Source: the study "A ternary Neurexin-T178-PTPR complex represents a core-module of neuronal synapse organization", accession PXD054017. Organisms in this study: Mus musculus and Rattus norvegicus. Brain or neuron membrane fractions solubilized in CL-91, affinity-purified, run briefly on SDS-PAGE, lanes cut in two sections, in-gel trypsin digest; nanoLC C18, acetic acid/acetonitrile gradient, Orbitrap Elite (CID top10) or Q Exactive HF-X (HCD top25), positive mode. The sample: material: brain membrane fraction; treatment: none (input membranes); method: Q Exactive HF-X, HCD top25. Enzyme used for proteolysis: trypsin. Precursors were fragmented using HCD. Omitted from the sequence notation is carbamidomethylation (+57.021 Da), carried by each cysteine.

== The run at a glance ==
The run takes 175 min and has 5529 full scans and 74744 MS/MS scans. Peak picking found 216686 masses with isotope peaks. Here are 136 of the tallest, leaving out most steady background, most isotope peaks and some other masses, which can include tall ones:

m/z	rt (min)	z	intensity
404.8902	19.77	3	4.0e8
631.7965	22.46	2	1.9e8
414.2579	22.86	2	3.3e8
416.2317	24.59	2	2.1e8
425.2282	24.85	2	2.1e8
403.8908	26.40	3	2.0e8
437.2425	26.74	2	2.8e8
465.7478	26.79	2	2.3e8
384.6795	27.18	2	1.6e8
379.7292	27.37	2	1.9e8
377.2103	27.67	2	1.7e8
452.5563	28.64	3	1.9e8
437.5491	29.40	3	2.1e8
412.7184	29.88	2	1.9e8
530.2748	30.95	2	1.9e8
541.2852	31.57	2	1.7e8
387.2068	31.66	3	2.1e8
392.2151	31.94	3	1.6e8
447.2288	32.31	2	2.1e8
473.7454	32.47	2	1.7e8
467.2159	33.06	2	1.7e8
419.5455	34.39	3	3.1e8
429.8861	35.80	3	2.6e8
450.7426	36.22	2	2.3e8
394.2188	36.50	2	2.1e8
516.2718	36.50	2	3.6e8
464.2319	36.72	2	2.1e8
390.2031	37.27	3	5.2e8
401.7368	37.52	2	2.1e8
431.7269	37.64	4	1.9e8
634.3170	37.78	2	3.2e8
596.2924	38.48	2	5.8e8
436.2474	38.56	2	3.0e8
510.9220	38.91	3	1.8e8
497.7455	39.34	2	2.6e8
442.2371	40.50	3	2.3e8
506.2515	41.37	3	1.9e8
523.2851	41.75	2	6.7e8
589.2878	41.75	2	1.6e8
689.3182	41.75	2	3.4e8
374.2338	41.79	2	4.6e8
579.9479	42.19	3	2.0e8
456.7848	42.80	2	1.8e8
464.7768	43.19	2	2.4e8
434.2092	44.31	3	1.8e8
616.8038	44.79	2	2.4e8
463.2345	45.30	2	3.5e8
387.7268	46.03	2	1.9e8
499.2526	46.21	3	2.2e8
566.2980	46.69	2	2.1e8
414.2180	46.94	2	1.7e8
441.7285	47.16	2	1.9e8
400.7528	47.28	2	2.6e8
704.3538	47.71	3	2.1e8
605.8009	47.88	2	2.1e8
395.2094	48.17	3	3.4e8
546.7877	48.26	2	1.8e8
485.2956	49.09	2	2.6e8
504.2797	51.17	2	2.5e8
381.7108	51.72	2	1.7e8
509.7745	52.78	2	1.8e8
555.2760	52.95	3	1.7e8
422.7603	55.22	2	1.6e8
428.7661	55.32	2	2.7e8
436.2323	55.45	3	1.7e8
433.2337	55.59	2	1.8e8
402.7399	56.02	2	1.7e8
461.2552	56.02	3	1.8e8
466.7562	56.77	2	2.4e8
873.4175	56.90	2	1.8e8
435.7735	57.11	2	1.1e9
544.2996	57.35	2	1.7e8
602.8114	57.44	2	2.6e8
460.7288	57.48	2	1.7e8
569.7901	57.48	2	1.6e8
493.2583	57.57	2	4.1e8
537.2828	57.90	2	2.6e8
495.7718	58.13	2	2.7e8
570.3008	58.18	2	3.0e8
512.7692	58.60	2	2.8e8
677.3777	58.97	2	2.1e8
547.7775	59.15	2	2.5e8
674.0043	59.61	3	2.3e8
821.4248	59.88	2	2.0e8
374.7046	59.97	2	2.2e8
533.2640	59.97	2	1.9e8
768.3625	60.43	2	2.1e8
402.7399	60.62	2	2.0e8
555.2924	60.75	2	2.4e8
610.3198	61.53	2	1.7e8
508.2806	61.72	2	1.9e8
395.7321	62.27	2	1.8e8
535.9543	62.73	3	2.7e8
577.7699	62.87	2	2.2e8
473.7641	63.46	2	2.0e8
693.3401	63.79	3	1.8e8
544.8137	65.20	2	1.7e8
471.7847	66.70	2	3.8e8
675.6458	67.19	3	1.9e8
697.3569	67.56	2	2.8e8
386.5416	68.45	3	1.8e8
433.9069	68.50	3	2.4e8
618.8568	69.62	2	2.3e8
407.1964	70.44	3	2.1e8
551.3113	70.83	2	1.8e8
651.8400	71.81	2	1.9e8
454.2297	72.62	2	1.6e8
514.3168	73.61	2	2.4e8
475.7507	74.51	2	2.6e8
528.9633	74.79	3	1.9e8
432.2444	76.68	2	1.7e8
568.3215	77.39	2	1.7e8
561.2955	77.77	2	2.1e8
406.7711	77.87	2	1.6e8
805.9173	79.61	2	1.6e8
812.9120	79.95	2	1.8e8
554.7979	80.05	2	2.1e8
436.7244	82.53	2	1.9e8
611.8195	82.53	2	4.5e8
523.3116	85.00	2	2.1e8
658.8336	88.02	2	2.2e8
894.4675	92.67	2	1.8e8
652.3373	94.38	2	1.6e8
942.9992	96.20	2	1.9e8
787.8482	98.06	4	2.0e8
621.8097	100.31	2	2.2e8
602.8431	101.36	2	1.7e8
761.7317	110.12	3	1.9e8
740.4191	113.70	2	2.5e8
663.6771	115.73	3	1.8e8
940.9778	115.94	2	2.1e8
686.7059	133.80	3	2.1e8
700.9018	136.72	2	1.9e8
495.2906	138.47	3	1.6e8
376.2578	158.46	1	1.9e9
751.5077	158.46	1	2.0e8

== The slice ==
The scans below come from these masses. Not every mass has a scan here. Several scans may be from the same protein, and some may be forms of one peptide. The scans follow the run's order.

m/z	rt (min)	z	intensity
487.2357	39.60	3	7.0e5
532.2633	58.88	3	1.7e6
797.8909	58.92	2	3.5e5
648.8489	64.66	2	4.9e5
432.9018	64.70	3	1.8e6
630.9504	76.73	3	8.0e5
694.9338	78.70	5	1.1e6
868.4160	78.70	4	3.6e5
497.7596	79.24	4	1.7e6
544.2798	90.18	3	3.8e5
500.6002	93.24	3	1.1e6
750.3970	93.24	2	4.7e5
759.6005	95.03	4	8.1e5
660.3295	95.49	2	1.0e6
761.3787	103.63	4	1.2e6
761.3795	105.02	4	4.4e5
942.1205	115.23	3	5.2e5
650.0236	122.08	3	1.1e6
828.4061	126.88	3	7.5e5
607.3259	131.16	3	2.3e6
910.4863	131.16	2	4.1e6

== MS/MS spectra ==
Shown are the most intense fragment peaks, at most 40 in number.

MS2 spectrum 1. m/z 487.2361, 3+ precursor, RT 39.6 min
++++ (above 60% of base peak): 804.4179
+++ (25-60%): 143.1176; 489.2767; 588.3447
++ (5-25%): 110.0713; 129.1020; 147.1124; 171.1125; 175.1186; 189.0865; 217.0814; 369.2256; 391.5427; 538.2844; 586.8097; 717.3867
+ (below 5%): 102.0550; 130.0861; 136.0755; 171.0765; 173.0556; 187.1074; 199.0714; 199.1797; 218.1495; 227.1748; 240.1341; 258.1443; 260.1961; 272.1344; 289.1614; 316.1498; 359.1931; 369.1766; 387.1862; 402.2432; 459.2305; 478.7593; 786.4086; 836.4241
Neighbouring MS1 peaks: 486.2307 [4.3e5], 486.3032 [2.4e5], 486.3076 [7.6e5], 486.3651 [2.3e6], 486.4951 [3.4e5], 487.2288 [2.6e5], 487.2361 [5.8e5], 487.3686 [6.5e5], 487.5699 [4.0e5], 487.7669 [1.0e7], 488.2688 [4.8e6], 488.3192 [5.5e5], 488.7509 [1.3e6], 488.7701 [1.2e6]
Interpreted peaks:
ion	m/z
y10^2	538.2844
imm(H)	110.0713
y1	175.1186
y11^2	586.8097
y11^3	391.5427
y3	369.2256
int PPSS	369.1766
b2	173.0556
int SSAL	359.1931
Best candidate: DGDPPSSALNHPPR - strong
From: 480-kDa ankyrinG (Ank3, W6PPR4)
Probably co-isolated: AVSEVSINR (2+), giving b2 171.1125, b3 258.1443, y2 289.1614, b4 387.1862, y3 402.2432, y4 489.2767, y5 588.3447, y6 717.3867, y7 804.4179

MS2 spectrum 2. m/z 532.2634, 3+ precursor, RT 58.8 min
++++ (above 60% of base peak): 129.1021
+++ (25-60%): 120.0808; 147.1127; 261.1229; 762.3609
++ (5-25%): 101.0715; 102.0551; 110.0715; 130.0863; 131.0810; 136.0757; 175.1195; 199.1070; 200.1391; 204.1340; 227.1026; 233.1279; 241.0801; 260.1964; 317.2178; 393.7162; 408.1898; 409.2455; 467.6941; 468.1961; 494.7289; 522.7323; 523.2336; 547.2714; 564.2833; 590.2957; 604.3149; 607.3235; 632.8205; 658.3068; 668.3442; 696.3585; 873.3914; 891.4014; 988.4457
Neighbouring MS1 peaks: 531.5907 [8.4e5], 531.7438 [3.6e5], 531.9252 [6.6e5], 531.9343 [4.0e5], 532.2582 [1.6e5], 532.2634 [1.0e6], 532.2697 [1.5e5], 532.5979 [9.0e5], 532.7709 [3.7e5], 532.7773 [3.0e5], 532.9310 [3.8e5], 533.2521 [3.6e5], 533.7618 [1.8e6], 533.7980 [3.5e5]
Interpreted peaks:
ion	m/z
y1-H2O	129.1021
y7	762.3609
imm(F)	120.0808
int PY	261.1229
y1	147.1127
int PY-CO	233.1279
y2	204.1340
y1-NH3	130.0863
int PYF	408.1898
y5	547.2714
y3	317.2178
b5	607.3235
imm(Y)	136.0757
int PE	227.1026
b5-NH3	590.2957
y9^2	494.7289
imm(E)	102.0551
b2	200.1391
y8	891.4014
int PE-CO	199.1070
imm(Q)	101.0715
y6-NH3	658.3068
y8-H2O	873.3914
Best candidate: AKPYFPESQN(+0.98)DIGK - strong
From: 480-kDa ankyrinG (Ank3, W6PPR4)

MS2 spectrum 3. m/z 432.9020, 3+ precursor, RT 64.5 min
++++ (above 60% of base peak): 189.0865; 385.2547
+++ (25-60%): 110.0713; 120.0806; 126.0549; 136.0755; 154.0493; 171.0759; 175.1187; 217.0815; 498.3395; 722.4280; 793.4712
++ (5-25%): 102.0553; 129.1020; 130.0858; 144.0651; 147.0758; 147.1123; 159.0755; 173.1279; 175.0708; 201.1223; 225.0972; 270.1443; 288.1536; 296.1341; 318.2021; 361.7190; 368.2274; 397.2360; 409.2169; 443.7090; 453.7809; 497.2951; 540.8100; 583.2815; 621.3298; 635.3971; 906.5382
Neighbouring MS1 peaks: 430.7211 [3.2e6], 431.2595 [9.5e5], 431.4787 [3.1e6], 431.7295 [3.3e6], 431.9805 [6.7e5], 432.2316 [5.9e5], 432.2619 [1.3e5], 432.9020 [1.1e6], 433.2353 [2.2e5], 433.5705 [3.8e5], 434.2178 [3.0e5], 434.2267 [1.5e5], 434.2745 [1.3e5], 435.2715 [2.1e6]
Interpreted peaks:
ion	m/z
a2	189.0865
y3	385.2547
y1	175.1187
y6	722.4280
b2	217.0815
y7	793.4712
imm(H)	110.0713
y4	498.3395
y10^2	540.8100
y5	635.3971
int SSL-H2O	270.1443
y5^2	318.2021
y7^2	397.2360
int SL-CO	173.1279
y6^2	361.7190
imm(E)	102.0553
y9^2	497.2951
y8^2	453.7809
int SSL	288.1536
int SS	175.0708
int SL	201.1223
int SH	225.0972
int AS	159.0755
int ASH	296.1341
int SS-CO	147.0758
int LASH	409.2169
y3-NH3	368.2274
Best candidate: SESSLASHIPIR - very strong
From: 480-kDa ankyrinG (Ank3, W6PPR4)

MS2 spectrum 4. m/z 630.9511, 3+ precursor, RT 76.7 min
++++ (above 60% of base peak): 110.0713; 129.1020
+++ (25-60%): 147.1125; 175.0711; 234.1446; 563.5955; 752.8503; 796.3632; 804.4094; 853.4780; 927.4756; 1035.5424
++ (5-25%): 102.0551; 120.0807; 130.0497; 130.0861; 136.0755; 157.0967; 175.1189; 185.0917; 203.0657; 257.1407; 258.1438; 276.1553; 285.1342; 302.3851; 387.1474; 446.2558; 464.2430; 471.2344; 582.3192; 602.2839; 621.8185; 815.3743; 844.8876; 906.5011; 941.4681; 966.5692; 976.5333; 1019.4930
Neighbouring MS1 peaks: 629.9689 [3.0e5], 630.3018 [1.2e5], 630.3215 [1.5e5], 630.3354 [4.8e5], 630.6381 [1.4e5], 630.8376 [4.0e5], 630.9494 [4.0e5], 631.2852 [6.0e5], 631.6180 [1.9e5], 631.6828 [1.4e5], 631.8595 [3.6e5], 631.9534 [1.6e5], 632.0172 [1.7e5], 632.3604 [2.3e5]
Interpreted peaks:
ion	m/z
y1-H2O	129.1020
imm(H)	110.0713
y16^3	563.5955
a2	175.0711
y15^2	796.3632
y1	147.1125
y14^2	752.8503
y8	804.4094
y16^2	844.8876
imm(F)	120.0807
y1-NH3	130.0861
b2	203.0657
int SP-CO	157.0967
y4	446.2558
int SP	185.0917
y2-H2O	258.1438
imm(E)	102.0551
y9^2	471.2344
y9	941.4681
y11^2	602.2839
b4	387.1474
y2	276.1553
Best candidate: DSPSSDVFDHGSVDGLEK - very strong
From: 480-kDa ankyrinG (Ank3, W6PPR4)

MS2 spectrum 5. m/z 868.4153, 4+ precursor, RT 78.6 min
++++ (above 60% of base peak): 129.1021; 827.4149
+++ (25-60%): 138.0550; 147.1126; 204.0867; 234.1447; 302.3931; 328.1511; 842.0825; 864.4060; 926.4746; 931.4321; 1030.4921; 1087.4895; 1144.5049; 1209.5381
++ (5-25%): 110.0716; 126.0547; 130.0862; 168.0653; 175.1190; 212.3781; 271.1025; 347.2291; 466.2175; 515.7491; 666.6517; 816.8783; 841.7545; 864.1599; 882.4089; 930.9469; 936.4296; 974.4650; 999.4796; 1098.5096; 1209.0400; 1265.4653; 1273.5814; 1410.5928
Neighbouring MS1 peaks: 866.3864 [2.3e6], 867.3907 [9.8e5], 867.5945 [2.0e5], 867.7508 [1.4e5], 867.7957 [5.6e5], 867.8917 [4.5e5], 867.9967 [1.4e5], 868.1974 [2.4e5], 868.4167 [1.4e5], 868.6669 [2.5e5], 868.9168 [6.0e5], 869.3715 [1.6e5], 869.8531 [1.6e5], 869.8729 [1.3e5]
Interpreted peaks:
ion	m/z
y1-H2O	129.1021
y7	827.4149
y8	926.4746
b9	931.4321
b22^2 13C	1209.5381
b10	1030.4921
y2	234.1447
precursor-NH3^4 13C	864.4060
y1	147.1126
b21^2	1144.5049
y16^2	930.9469
y3	347.2291
y17^2	999.4796
imm(H)	110.0716
b22^2	1209.0400
y19-NH3^2	1098.5096
y17^3	666.6517
precursor-NH3^4	864.1599
y1-NH3	130.0862
b9^2	466.2175
b10^2	515.7491
b17^2	936.4296
Best candidate: VSRPSMSEGVVESQHFNSVDDEKVTYSEISK - strong
From: 480-kDa ankyrinG (Ank3, W6PPR4)

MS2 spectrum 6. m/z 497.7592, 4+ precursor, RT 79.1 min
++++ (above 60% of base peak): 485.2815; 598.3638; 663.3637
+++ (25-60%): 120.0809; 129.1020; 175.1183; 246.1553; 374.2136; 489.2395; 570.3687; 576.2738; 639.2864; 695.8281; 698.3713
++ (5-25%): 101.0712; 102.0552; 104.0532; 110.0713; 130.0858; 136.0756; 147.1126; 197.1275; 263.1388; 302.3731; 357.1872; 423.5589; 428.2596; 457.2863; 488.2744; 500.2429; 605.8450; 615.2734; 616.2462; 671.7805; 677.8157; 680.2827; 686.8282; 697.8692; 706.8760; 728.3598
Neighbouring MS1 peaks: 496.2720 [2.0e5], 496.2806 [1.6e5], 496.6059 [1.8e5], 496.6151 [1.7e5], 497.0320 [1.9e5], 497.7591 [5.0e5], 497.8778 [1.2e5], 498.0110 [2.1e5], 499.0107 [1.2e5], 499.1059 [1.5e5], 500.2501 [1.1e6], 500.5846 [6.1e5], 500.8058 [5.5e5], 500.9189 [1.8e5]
Interpreted peaks:
ion	m/z
b5	485.2815
b12^2	663.3637
b6	598.3638
y12^2	695.8281
y3	374.2136
y4	489.2395
y11^2	639.2864
y1	175.1183
y5	576.2738
a6	570.3687
b13-H2O^2 13C	698.3713
y2	246.1553
b13^2	706.8760
b13-H2O^2	697.8692
b11^2	605.8450
y3-NH3	357.1872
a5	457.2863
imm(Q)	101.0712
int DRLD	500.2429
y12-H2O^2	686.8282
b4	428.2596
Best candidate: RLTGGLLDRLDDSSDQAR - very strong
From: 480-kDa ankyrinG (Ank3, W6PPR4)

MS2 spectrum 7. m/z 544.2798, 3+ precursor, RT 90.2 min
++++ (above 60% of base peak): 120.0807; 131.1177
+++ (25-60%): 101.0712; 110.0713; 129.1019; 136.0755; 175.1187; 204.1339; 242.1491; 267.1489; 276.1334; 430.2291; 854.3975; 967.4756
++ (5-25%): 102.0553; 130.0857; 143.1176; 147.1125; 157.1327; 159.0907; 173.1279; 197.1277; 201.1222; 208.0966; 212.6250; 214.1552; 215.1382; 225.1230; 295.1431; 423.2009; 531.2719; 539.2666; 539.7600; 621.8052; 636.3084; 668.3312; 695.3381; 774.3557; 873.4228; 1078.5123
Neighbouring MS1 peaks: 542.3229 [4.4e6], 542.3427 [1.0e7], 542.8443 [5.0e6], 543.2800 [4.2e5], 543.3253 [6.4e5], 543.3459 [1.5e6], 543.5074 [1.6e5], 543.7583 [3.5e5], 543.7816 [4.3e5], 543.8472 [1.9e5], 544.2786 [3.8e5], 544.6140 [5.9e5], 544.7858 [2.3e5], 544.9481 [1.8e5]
Interpreted peaks:
ion	m/z
imm(F)	120.0807
b2	242.1491
y4	430.2291
y2	204.1339
y8	854.3975
y1-H2O	129.1019
int FF-CO	267.1489
imm(H)	110.0713
y9	967.4756
imm(Q)	101.0712
int QF	276.1334
b2-NH3	225.1230
int QFF	423.2009
y1	147.1125
y5	531.2719
y10-NH3^2	539.7600
y10-H2O^2	539.2666
imm(E)	102.0553
y10-NH3	1078.5123
a2	214.1552
y11^2	621.8052
int FF	295.1431
y1-NH3	130.0857
y12^2	695.3381
y6	668.3312
Best candidate: LQFFQIGEHTPEGK - very strong
From: 480-kDa ankyrinG (Ank3, W6PPR4)

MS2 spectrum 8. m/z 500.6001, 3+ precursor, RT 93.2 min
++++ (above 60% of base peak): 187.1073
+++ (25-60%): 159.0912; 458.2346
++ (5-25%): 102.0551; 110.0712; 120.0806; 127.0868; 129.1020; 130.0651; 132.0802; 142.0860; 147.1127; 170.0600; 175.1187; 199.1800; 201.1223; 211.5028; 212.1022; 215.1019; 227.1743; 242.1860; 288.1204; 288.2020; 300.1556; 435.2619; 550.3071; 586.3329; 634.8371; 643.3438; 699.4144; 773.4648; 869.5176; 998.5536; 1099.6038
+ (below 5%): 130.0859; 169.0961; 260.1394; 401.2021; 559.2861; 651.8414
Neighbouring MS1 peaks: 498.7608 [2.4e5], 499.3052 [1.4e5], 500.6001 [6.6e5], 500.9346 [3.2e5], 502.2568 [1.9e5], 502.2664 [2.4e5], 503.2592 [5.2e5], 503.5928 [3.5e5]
Interpreted peaks:
ion	m/z
a2	187.1073
imm(W)	159.0912
y4	458.2346
y6	699.4144
y10^2	550.3071
y1	175.1187
y11^2	643.3438
int IL-CO	199.1800
y5	586.3329
y8	869.5176
y9	998.5536
y8^2	435.2619
b2	215.1019
int EGI	300.1556
int TEG	288.1204
y11-NH3^2	634.8371
int IL	227.1743
y10	1099.6038
int LK	242.1860
imm(E)	102.0551
int TEGI	401.2021
int PA	169.0961
Best candidate: DVWTEGILKPADR - very strong
From: 480-kDa ankyrinG (Ank3, W6PPR4)

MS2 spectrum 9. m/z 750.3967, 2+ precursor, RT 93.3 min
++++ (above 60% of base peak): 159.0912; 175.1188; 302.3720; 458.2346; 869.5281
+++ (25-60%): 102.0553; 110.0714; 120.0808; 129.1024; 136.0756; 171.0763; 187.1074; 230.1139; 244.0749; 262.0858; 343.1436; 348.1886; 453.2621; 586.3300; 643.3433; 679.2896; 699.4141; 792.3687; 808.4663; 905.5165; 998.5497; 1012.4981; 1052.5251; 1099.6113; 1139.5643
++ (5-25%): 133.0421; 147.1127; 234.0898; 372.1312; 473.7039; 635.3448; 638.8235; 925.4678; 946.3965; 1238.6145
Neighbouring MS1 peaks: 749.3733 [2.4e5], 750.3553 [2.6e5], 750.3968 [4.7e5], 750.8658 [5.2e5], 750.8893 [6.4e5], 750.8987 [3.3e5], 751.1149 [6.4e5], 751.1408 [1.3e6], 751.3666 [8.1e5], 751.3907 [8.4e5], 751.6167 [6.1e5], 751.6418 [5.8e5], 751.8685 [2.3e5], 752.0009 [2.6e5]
Same neutral mass as scan 8, in a different charge state and at about the same time. Recurring here: that scan's y1, y4, y5, y6, y8, y9, y10 and y11^2.
Interpreted peaks:
ion	m/z
imm(W)	159.0912
y4	458.2346
y1	175.1188
y8	869.5281
y10	1099.6113
y11^2	643.3433
a2	187.1074
y6	699.4141
y9	998.5497
y5	586.3300
imm(E)	102.0553
Best candidate: DVWTEGILKPADR - very strong
From: 480-kDa ankyrinG (Ank3, W6PPR4)

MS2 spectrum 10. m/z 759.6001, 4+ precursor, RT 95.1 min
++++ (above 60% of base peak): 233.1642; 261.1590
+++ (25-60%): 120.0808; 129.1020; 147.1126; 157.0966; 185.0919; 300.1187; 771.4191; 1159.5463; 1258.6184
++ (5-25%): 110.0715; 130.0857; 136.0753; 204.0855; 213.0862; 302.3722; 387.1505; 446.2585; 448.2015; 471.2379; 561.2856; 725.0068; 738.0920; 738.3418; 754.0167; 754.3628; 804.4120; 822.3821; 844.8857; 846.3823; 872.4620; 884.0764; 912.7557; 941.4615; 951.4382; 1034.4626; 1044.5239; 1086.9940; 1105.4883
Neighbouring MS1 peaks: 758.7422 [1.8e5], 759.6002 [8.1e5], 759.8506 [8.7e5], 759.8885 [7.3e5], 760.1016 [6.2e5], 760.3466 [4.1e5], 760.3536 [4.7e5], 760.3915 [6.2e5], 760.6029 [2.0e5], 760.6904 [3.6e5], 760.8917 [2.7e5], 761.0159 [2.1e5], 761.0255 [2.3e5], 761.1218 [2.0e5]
Compared with scan 4, the neutral mass is about 1144.54 Da heavier. Shared peaks include scan 4's y1, y4, y8, y9, y9^2 and y16^2.
Interpreted peaks:
ion	m/z
imm(F)	120.0808
y1-H2O	129.1020
a2	157.0966
b2	185.0919
y1	147.1126
b3	300.1187
y21^3	725.0068
y8	804.4120
imm(H)	110.0715
b4	387.1505
y22^3	754.0167
y4	446.2585
y9	941.4615
y21^2	1086.9940
y22^3 13C	754.3628
y5	561.2856
y16^2	844.8857
y26^3	912.7557
y9^2	471.2379
y1-NH3	130.0857
Best candidate: SPDSLEFSPGKDSPSSDVFDHGSVDGLEK - strong
From: 480-kDa ankyrinG (Ank3, W6PPR4)

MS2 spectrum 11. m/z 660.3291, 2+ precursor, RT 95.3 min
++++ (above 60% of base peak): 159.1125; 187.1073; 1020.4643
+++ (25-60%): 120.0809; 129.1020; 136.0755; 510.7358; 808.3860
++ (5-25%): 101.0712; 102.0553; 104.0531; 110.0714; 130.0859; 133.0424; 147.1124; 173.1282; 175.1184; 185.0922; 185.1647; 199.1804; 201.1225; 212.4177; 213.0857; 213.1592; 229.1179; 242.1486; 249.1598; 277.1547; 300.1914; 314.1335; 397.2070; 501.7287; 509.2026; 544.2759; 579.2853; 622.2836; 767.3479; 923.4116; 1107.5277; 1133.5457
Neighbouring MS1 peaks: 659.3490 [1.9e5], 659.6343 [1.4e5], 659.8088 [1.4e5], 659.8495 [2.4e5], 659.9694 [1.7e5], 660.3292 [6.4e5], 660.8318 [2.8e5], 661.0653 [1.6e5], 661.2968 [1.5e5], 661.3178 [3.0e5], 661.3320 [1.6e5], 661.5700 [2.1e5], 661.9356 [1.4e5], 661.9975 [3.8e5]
Interpreted peaks:
ion	m/z
b2	187.1073
y8	1020.4643
a2	159.1125
y8^2	510.7358
imm(Y)	136.0755
y1-H2O	129.1020
imm(F)	120.0809
y6	808.3860
y7	923.4116
y1	147.1124
int VL-CO	185.1647
y9	1133.5457
y3	397.2070
y4	544.2759
int PD	213.0857
int PD-CO	185.0922
y1-NH3	130.0859
int PDT	314.1335
b3	300.1914
y8-H2O^2	501.7287
int VL	213.1592
Best candidate: SVLPDTYFSYK - very strong
From: 480-kDa ankyrinG (Ank3, W6PPR4)

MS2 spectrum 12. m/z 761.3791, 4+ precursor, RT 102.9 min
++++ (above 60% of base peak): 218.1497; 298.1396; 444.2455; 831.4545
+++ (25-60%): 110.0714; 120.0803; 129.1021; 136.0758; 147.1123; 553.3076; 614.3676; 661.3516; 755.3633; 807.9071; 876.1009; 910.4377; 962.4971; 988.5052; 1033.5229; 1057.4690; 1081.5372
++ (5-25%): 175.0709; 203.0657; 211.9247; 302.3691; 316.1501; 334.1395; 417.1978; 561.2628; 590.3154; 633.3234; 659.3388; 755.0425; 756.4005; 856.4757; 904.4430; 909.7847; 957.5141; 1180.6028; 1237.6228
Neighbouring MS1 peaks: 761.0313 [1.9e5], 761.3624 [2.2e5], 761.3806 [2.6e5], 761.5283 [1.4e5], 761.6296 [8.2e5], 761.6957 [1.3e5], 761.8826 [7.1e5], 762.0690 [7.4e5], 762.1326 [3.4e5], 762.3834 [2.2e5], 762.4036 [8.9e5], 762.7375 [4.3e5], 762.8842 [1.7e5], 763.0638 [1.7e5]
Interpreted peaks:
ion	m/z
y4	444.2455
y2	218.1497
b3-H2O	298.1396
y19^2	988.5052
y1-H2O	129.1021
y1	147.1123
imm(H)	110.0714
imm(Y)	136.0758
y21^2	1081.5372
y25^3	876.1009
b2	203.0657
y9	957.5141
y19^3	659.3388
b4	417.1978
b3	316.1501
y12^2	633.3234
y22^3	755.0425
a2	175.0709
y8	856.4757
y26^3	909.7847
Best candidate: DSITSYLTGEPGKIEAN(+0.98)GNHTAEVIPEAK - moderate
From: 480-kDa ankyrinG (Ank3, W6PPR4), if the peptide is right

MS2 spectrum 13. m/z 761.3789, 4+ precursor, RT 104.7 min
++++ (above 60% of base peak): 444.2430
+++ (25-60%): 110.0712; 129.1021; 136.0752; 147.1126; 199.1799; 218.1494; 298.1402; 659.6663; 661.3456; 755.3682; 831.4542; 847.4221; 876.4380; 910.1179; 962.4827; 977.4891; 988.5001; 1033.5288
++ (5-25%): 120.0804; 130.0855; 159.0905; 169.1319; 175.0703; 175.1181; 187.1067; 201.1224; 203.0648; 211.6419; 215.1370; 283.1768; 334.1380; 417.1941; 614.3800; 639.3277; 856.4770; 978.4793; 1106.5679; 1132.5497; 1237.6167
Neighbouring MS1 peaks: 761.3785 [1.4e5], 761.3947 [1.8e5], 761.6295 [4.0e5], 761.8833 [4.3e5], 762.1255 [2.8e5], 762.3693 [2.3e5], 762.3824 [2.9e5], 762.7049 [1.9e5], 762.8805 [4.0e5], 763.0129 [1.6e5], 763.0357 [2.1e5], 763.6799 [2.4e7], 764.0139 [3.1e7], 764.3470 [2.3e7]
Interpreted peaks:
ion	m/z
y4	444.2430
y1	147.1126
y2	218.1494
b3-H2O	298.1402
imm(Y)	136.0752
y1-H2O	129.1021
imm(H)	110.0712
y19^2	988.5001
y16^2	847.4221
b2	203.0648
int IT	215.1370
b4	417.1941
a2	175.0703
y2-NH3	201.1224
y1-NH3	130.0855
y8	856.4770
int PGK	283.1768
Best candidate: DSITSYLTGEPGKIEAN(+0.98)GNHTAEVIPEAK - weak; else DSITSYLTGEPGKIEANGN(+0.98)HTAEVIPEAK - very weak
From: 480-kDa ankyrinG (Ank3, W6PPR4), if the peptide is right

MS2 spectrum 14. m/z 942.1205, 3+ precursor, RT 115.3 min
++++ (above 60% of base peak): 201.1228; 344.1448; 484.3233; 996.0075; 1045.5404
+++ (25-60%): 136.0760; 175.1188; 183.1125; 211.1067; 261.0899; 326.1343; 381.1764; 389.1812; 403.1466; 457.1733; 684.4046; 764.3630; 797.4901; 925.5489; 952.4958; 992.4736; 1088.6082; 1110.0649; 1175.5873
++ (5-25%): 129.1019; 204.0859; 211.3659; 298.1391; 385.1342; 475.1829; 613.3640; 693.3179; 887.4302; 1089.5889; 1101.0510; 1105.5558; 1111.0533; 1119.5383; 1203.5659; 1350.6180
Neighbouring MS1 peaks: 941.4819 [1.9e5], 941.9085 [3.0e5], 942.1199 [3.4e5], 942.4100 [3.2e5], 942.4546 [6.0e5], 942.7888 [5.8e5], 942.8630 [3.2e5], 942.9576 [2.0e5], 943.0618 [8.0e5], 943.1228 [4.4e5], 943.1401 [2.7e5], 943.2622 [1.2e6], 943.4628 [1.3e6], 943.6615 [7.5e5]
Interpreted peaks:
ion	m/z
y4	484.3233
a2	201.1228
y17^2	996.0075
y18^2	1045.5404
b3	344.1448
b3-H2O	326.1343
y19^2	1110.0649
y1	175.1188
y6	684.4046
y9	1088.6082
y7	797.4901
y20^2	1175.5873
b4-H2O	457.1733
y8	925.5489
imm(Y)	136.0760
y16^2	952.4958
b2-H2O	211.1067
int ME	261.0899
b4	475.1829
y5	613.3640
int AEP	298.1391
y15-NH3^2	887.4302
y19-H2O^2	1101.0510
Best candidate: EVDMMEVSLQDESDKYQLAEPVIR - very strong
From: 480-kDa ankyrinG (Ank3, W6PPR4)

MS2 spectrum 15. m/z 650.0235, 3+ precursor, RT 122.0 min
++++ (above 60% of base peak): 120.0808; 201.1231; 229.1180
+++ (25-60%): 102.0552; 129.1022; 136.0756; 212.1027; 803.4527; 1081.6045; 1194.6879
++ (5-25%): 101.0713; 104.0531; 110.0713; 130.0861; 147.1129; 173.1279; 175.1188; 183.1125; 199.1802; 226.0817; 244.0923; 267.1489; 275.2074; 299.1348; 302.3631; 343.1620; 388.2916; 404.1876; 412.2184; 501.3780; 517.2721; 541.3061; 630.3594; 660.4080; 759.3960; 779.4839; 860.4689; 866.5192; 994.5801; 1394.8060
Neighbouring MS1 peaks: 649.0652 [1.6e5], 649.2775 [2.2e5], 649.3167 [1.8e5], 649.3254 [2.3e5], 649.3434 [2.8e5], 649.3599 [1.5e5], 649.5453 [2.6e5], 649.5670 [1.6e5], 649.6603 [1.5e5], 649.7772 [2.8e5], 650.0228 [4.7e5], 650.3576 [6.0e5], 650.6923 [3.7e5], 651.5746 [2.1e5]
Interpreted peaks:
ion	m/z
a2	201.1231
b2	229.1180
imm(F)	120.0808
y9	1081.6045
y14^2	803.4527
y1-H2O	129.1022
imm(E)	102.0552
y10	1194.6879
int NP	212.1027
y7	866.5192
y1	147.1129
int PNSL	412.2184
int PNS	299.1348
y2	275.2074
imm(Q)	101.0713
imm(M)	104.0531
b3	343.1620
y1-NH3	130.0861
y15^2	860.4689
y3	388.2916
y4	501.3780
int EN	244.0923
y12	1394.8060
y8	994.5801
int EN-H2O	226.0817
y9^2	541.3061
y6	779.4839
Best candidate: VENPNSLISQSFMLLKK - very strong
From: 480-kDa ankyrinG (Ank3, W6PPR4)

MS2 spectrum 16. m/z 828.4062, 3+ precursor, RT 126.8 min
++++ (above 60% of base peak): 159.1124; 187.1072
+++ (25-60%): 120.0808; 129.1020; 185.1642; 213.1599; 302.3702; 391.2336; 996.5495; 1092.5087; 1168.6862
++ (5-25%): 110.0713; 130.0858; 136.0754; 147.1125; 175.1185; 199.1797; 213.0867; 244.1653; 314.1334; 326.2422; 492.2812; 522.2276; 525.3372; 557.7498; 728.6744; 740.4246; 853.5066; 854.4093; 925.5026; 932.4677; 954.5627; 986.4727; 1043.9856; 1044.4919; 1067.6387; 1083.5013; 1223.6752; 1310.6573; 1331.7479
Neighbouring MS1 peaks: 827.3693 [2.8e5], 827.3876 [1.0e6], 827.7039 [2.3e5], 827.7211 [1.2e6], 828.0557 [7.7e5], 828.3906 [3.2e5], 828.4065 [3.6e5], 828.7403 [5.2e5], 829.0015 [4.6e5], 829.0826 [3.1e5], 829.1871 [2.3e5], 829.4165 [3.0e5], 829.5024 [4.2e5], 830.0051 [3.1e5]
Against scan 11, the neutral mass is about 1163.55 Da heavier. Recurring here: scan 11's b2 and y1. Shifted by that mass, divided by the ion's charge: scan 11's y8^2 to 1092.5087 (y18^2 here).
Interpreted peaks:
ion	m/z
b2	187.1072
a2	159.1124
y3	391.2336
y18^2	1092.5087
imm(F)	120.0808
y1-H2O	129.1020
y9	1083.5013
y1	147.1125
imm(Y)	136.0754
y17^2 13C	1044.4919
int PDT	314.1334
y4	492.2812
int PD	213.0867
y1-NH3	130.0858
y14^2	854.4093
y18^3	728.6744
y16^2	986.4727
y17^2	1043.9856
y11	1310.6573
Best candidate: SVLPDTYFSYKVDEEFATPFK - very strong
From: 480-kDa ankyrinG (Ank3, W6PPR4)
Probably co-isolated: VILYTITLTNPLAPK (2+), giving b2 213.1599, y2 244.1653, b3 326.2422, y5 525.3372, y7 740.4246, y8 853.5066, y9 954.5627, y10 1067.6387, y11 1168.6862, y12 1331.7479

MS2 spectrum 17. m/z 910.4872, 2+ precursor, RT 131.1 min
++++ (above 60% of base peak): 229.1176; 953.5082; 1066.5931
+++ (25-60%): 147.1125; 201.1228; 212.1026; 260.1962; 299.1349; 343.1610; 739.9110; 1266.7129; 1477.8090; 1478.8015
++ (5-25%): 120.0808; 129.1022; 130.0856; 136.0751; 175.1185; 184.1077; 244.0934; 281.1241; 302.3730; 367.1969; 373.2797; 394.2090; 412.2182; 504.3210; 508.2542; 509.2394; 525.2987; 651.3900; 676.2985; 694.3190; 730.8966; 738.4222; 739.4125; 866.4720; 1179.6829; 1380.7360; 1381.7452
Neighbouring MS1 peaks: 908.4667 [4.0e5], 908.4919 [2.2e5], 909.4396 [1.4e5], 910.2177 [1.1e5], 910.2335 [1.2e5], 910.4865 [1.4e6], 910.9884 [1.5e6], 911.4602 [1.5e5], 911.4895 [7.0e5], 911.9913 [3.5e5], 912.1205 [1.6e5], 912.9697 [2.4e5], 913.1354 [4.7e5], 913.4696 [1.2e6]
Compared with scan 15, the neutral mass is about 128.09 Da lighter. Shared peaks include that scan's b2, b3 and y1. Moved by the same mass: scan 15's y3 to 260.1962 (y2 here), y4 to 373.2797 (y3 here), y6 to 651.3900 (y5 here), y7 to 738.4222 (y6 here), y8 to 866.4720 (y7 here).
Interpreted peaks:
ion	m/z
y8	953.5082
b2	229.1176
y9	1066.5931
int NP	212.1026
a2	201.1228
b3	343.1610
y13 13C	1478.8015
int PNS	299.1349
y1	147.1125
y11	1266.7129
y2	260.1962
y13	1477.8090
y13^2 13C	739.9110
y13^2	739.4125
int PNSL	412.2182
y10	1179.6829
imm(F)	120.0808
y4	504.3210
y6	738.4222
y3	373.2797
y1-H2O	129.1022
int PNS-H2O	281.1241
y7	866.4720
int EN	244.0934
y13-NH3^2	730.8966
int PNSLI	525.2987
y1-NH3	130.0856
y5	651.3900
int NP-CO	184.1077
Best candidate: VENPNSLISQSFMLLK - very strong
From: 480-kDa ankyrinG (Ank3, W6PPR4)

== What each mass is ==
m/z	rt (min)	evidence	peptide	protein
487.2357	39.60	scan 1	DGDPPSSALNHPPR	Ank3
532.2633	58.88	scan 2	AKPYFPESQN(+0.98)DIGK	Ank3
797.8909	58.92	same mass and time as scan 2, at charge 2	AKPYFPESQN(+0.98)DIGK	Ank3
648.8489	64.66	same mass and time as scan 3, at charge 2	SESSLASHIPIR	Ank3
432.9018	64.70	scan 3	SESSLASHIPIR	Ank3
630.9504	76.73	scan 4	DSPSSDVFDHGSVDGLEK	Ank3
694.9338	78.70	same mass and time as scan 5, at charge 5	VSRPSMSEGVVESQHFNSVDDEKVTYSEISK	Ank3
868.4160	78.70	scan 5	VSRPSMSEGVVESQHFNSVDDEKVTYSEISK	Ank3
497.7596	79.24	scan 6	RLTGGLLDRLDDSSDQAR	Ank3
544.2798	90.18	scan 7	LQFFQIGEHTPEGK	Ank3
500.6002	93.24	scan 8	DVWTEGILKPADR	Ank3
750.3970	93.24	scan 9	DVWTEGILKPADR	Ank3
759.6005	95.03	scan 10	SPDSLEFSPGKDSPSSDVFDHGSVDGLEK	Ank3
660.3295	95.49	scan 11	SVLPDTYFSYK	Ank3
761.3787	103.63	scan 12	DSITSYLTGEPGKIEAN(+0.98)GNHTAEVIPEAK (uncertain)	Ank3, if the peptide is right
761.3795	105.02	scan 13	DSITSYLTGEPGKIEAN(+0.98)GNHTAEVIPEAK (uncertain)	Ank3, if the peptide is right
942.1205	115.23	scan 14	EVDMMEVSLQDESDKYQLAEPVIR	Ank3
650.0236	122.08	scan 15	VENPNSLISQSFMLLKK	Ank3
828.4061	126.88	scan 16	SVLPDTYFSYKVDEEFATPFK	Ank3
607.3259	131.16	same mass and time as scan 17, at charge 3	VENPNSLISQSFMLLK	Ank3
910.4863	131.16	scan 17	VENPNSLISQSFMLLK	Ank3

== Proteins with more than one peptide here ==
- Scans 1, 2, 3, 4, 5, 6, 7, 8, 9, 10, 11, 14, 15, 16 and 17: 14 peptides of 480-kDa ankyrinG (Ank3, W6PPR4). These scans cover residues 2927-2940, 2942-2953, 2984-3014, 3034-3062, 3252-3275, 3416-3428, 3486-3506, 3602-3615, 4079-4095, 4172-4189 and 4219-4232 of its 4332 residues. Scans 12 and 13 may belong here too.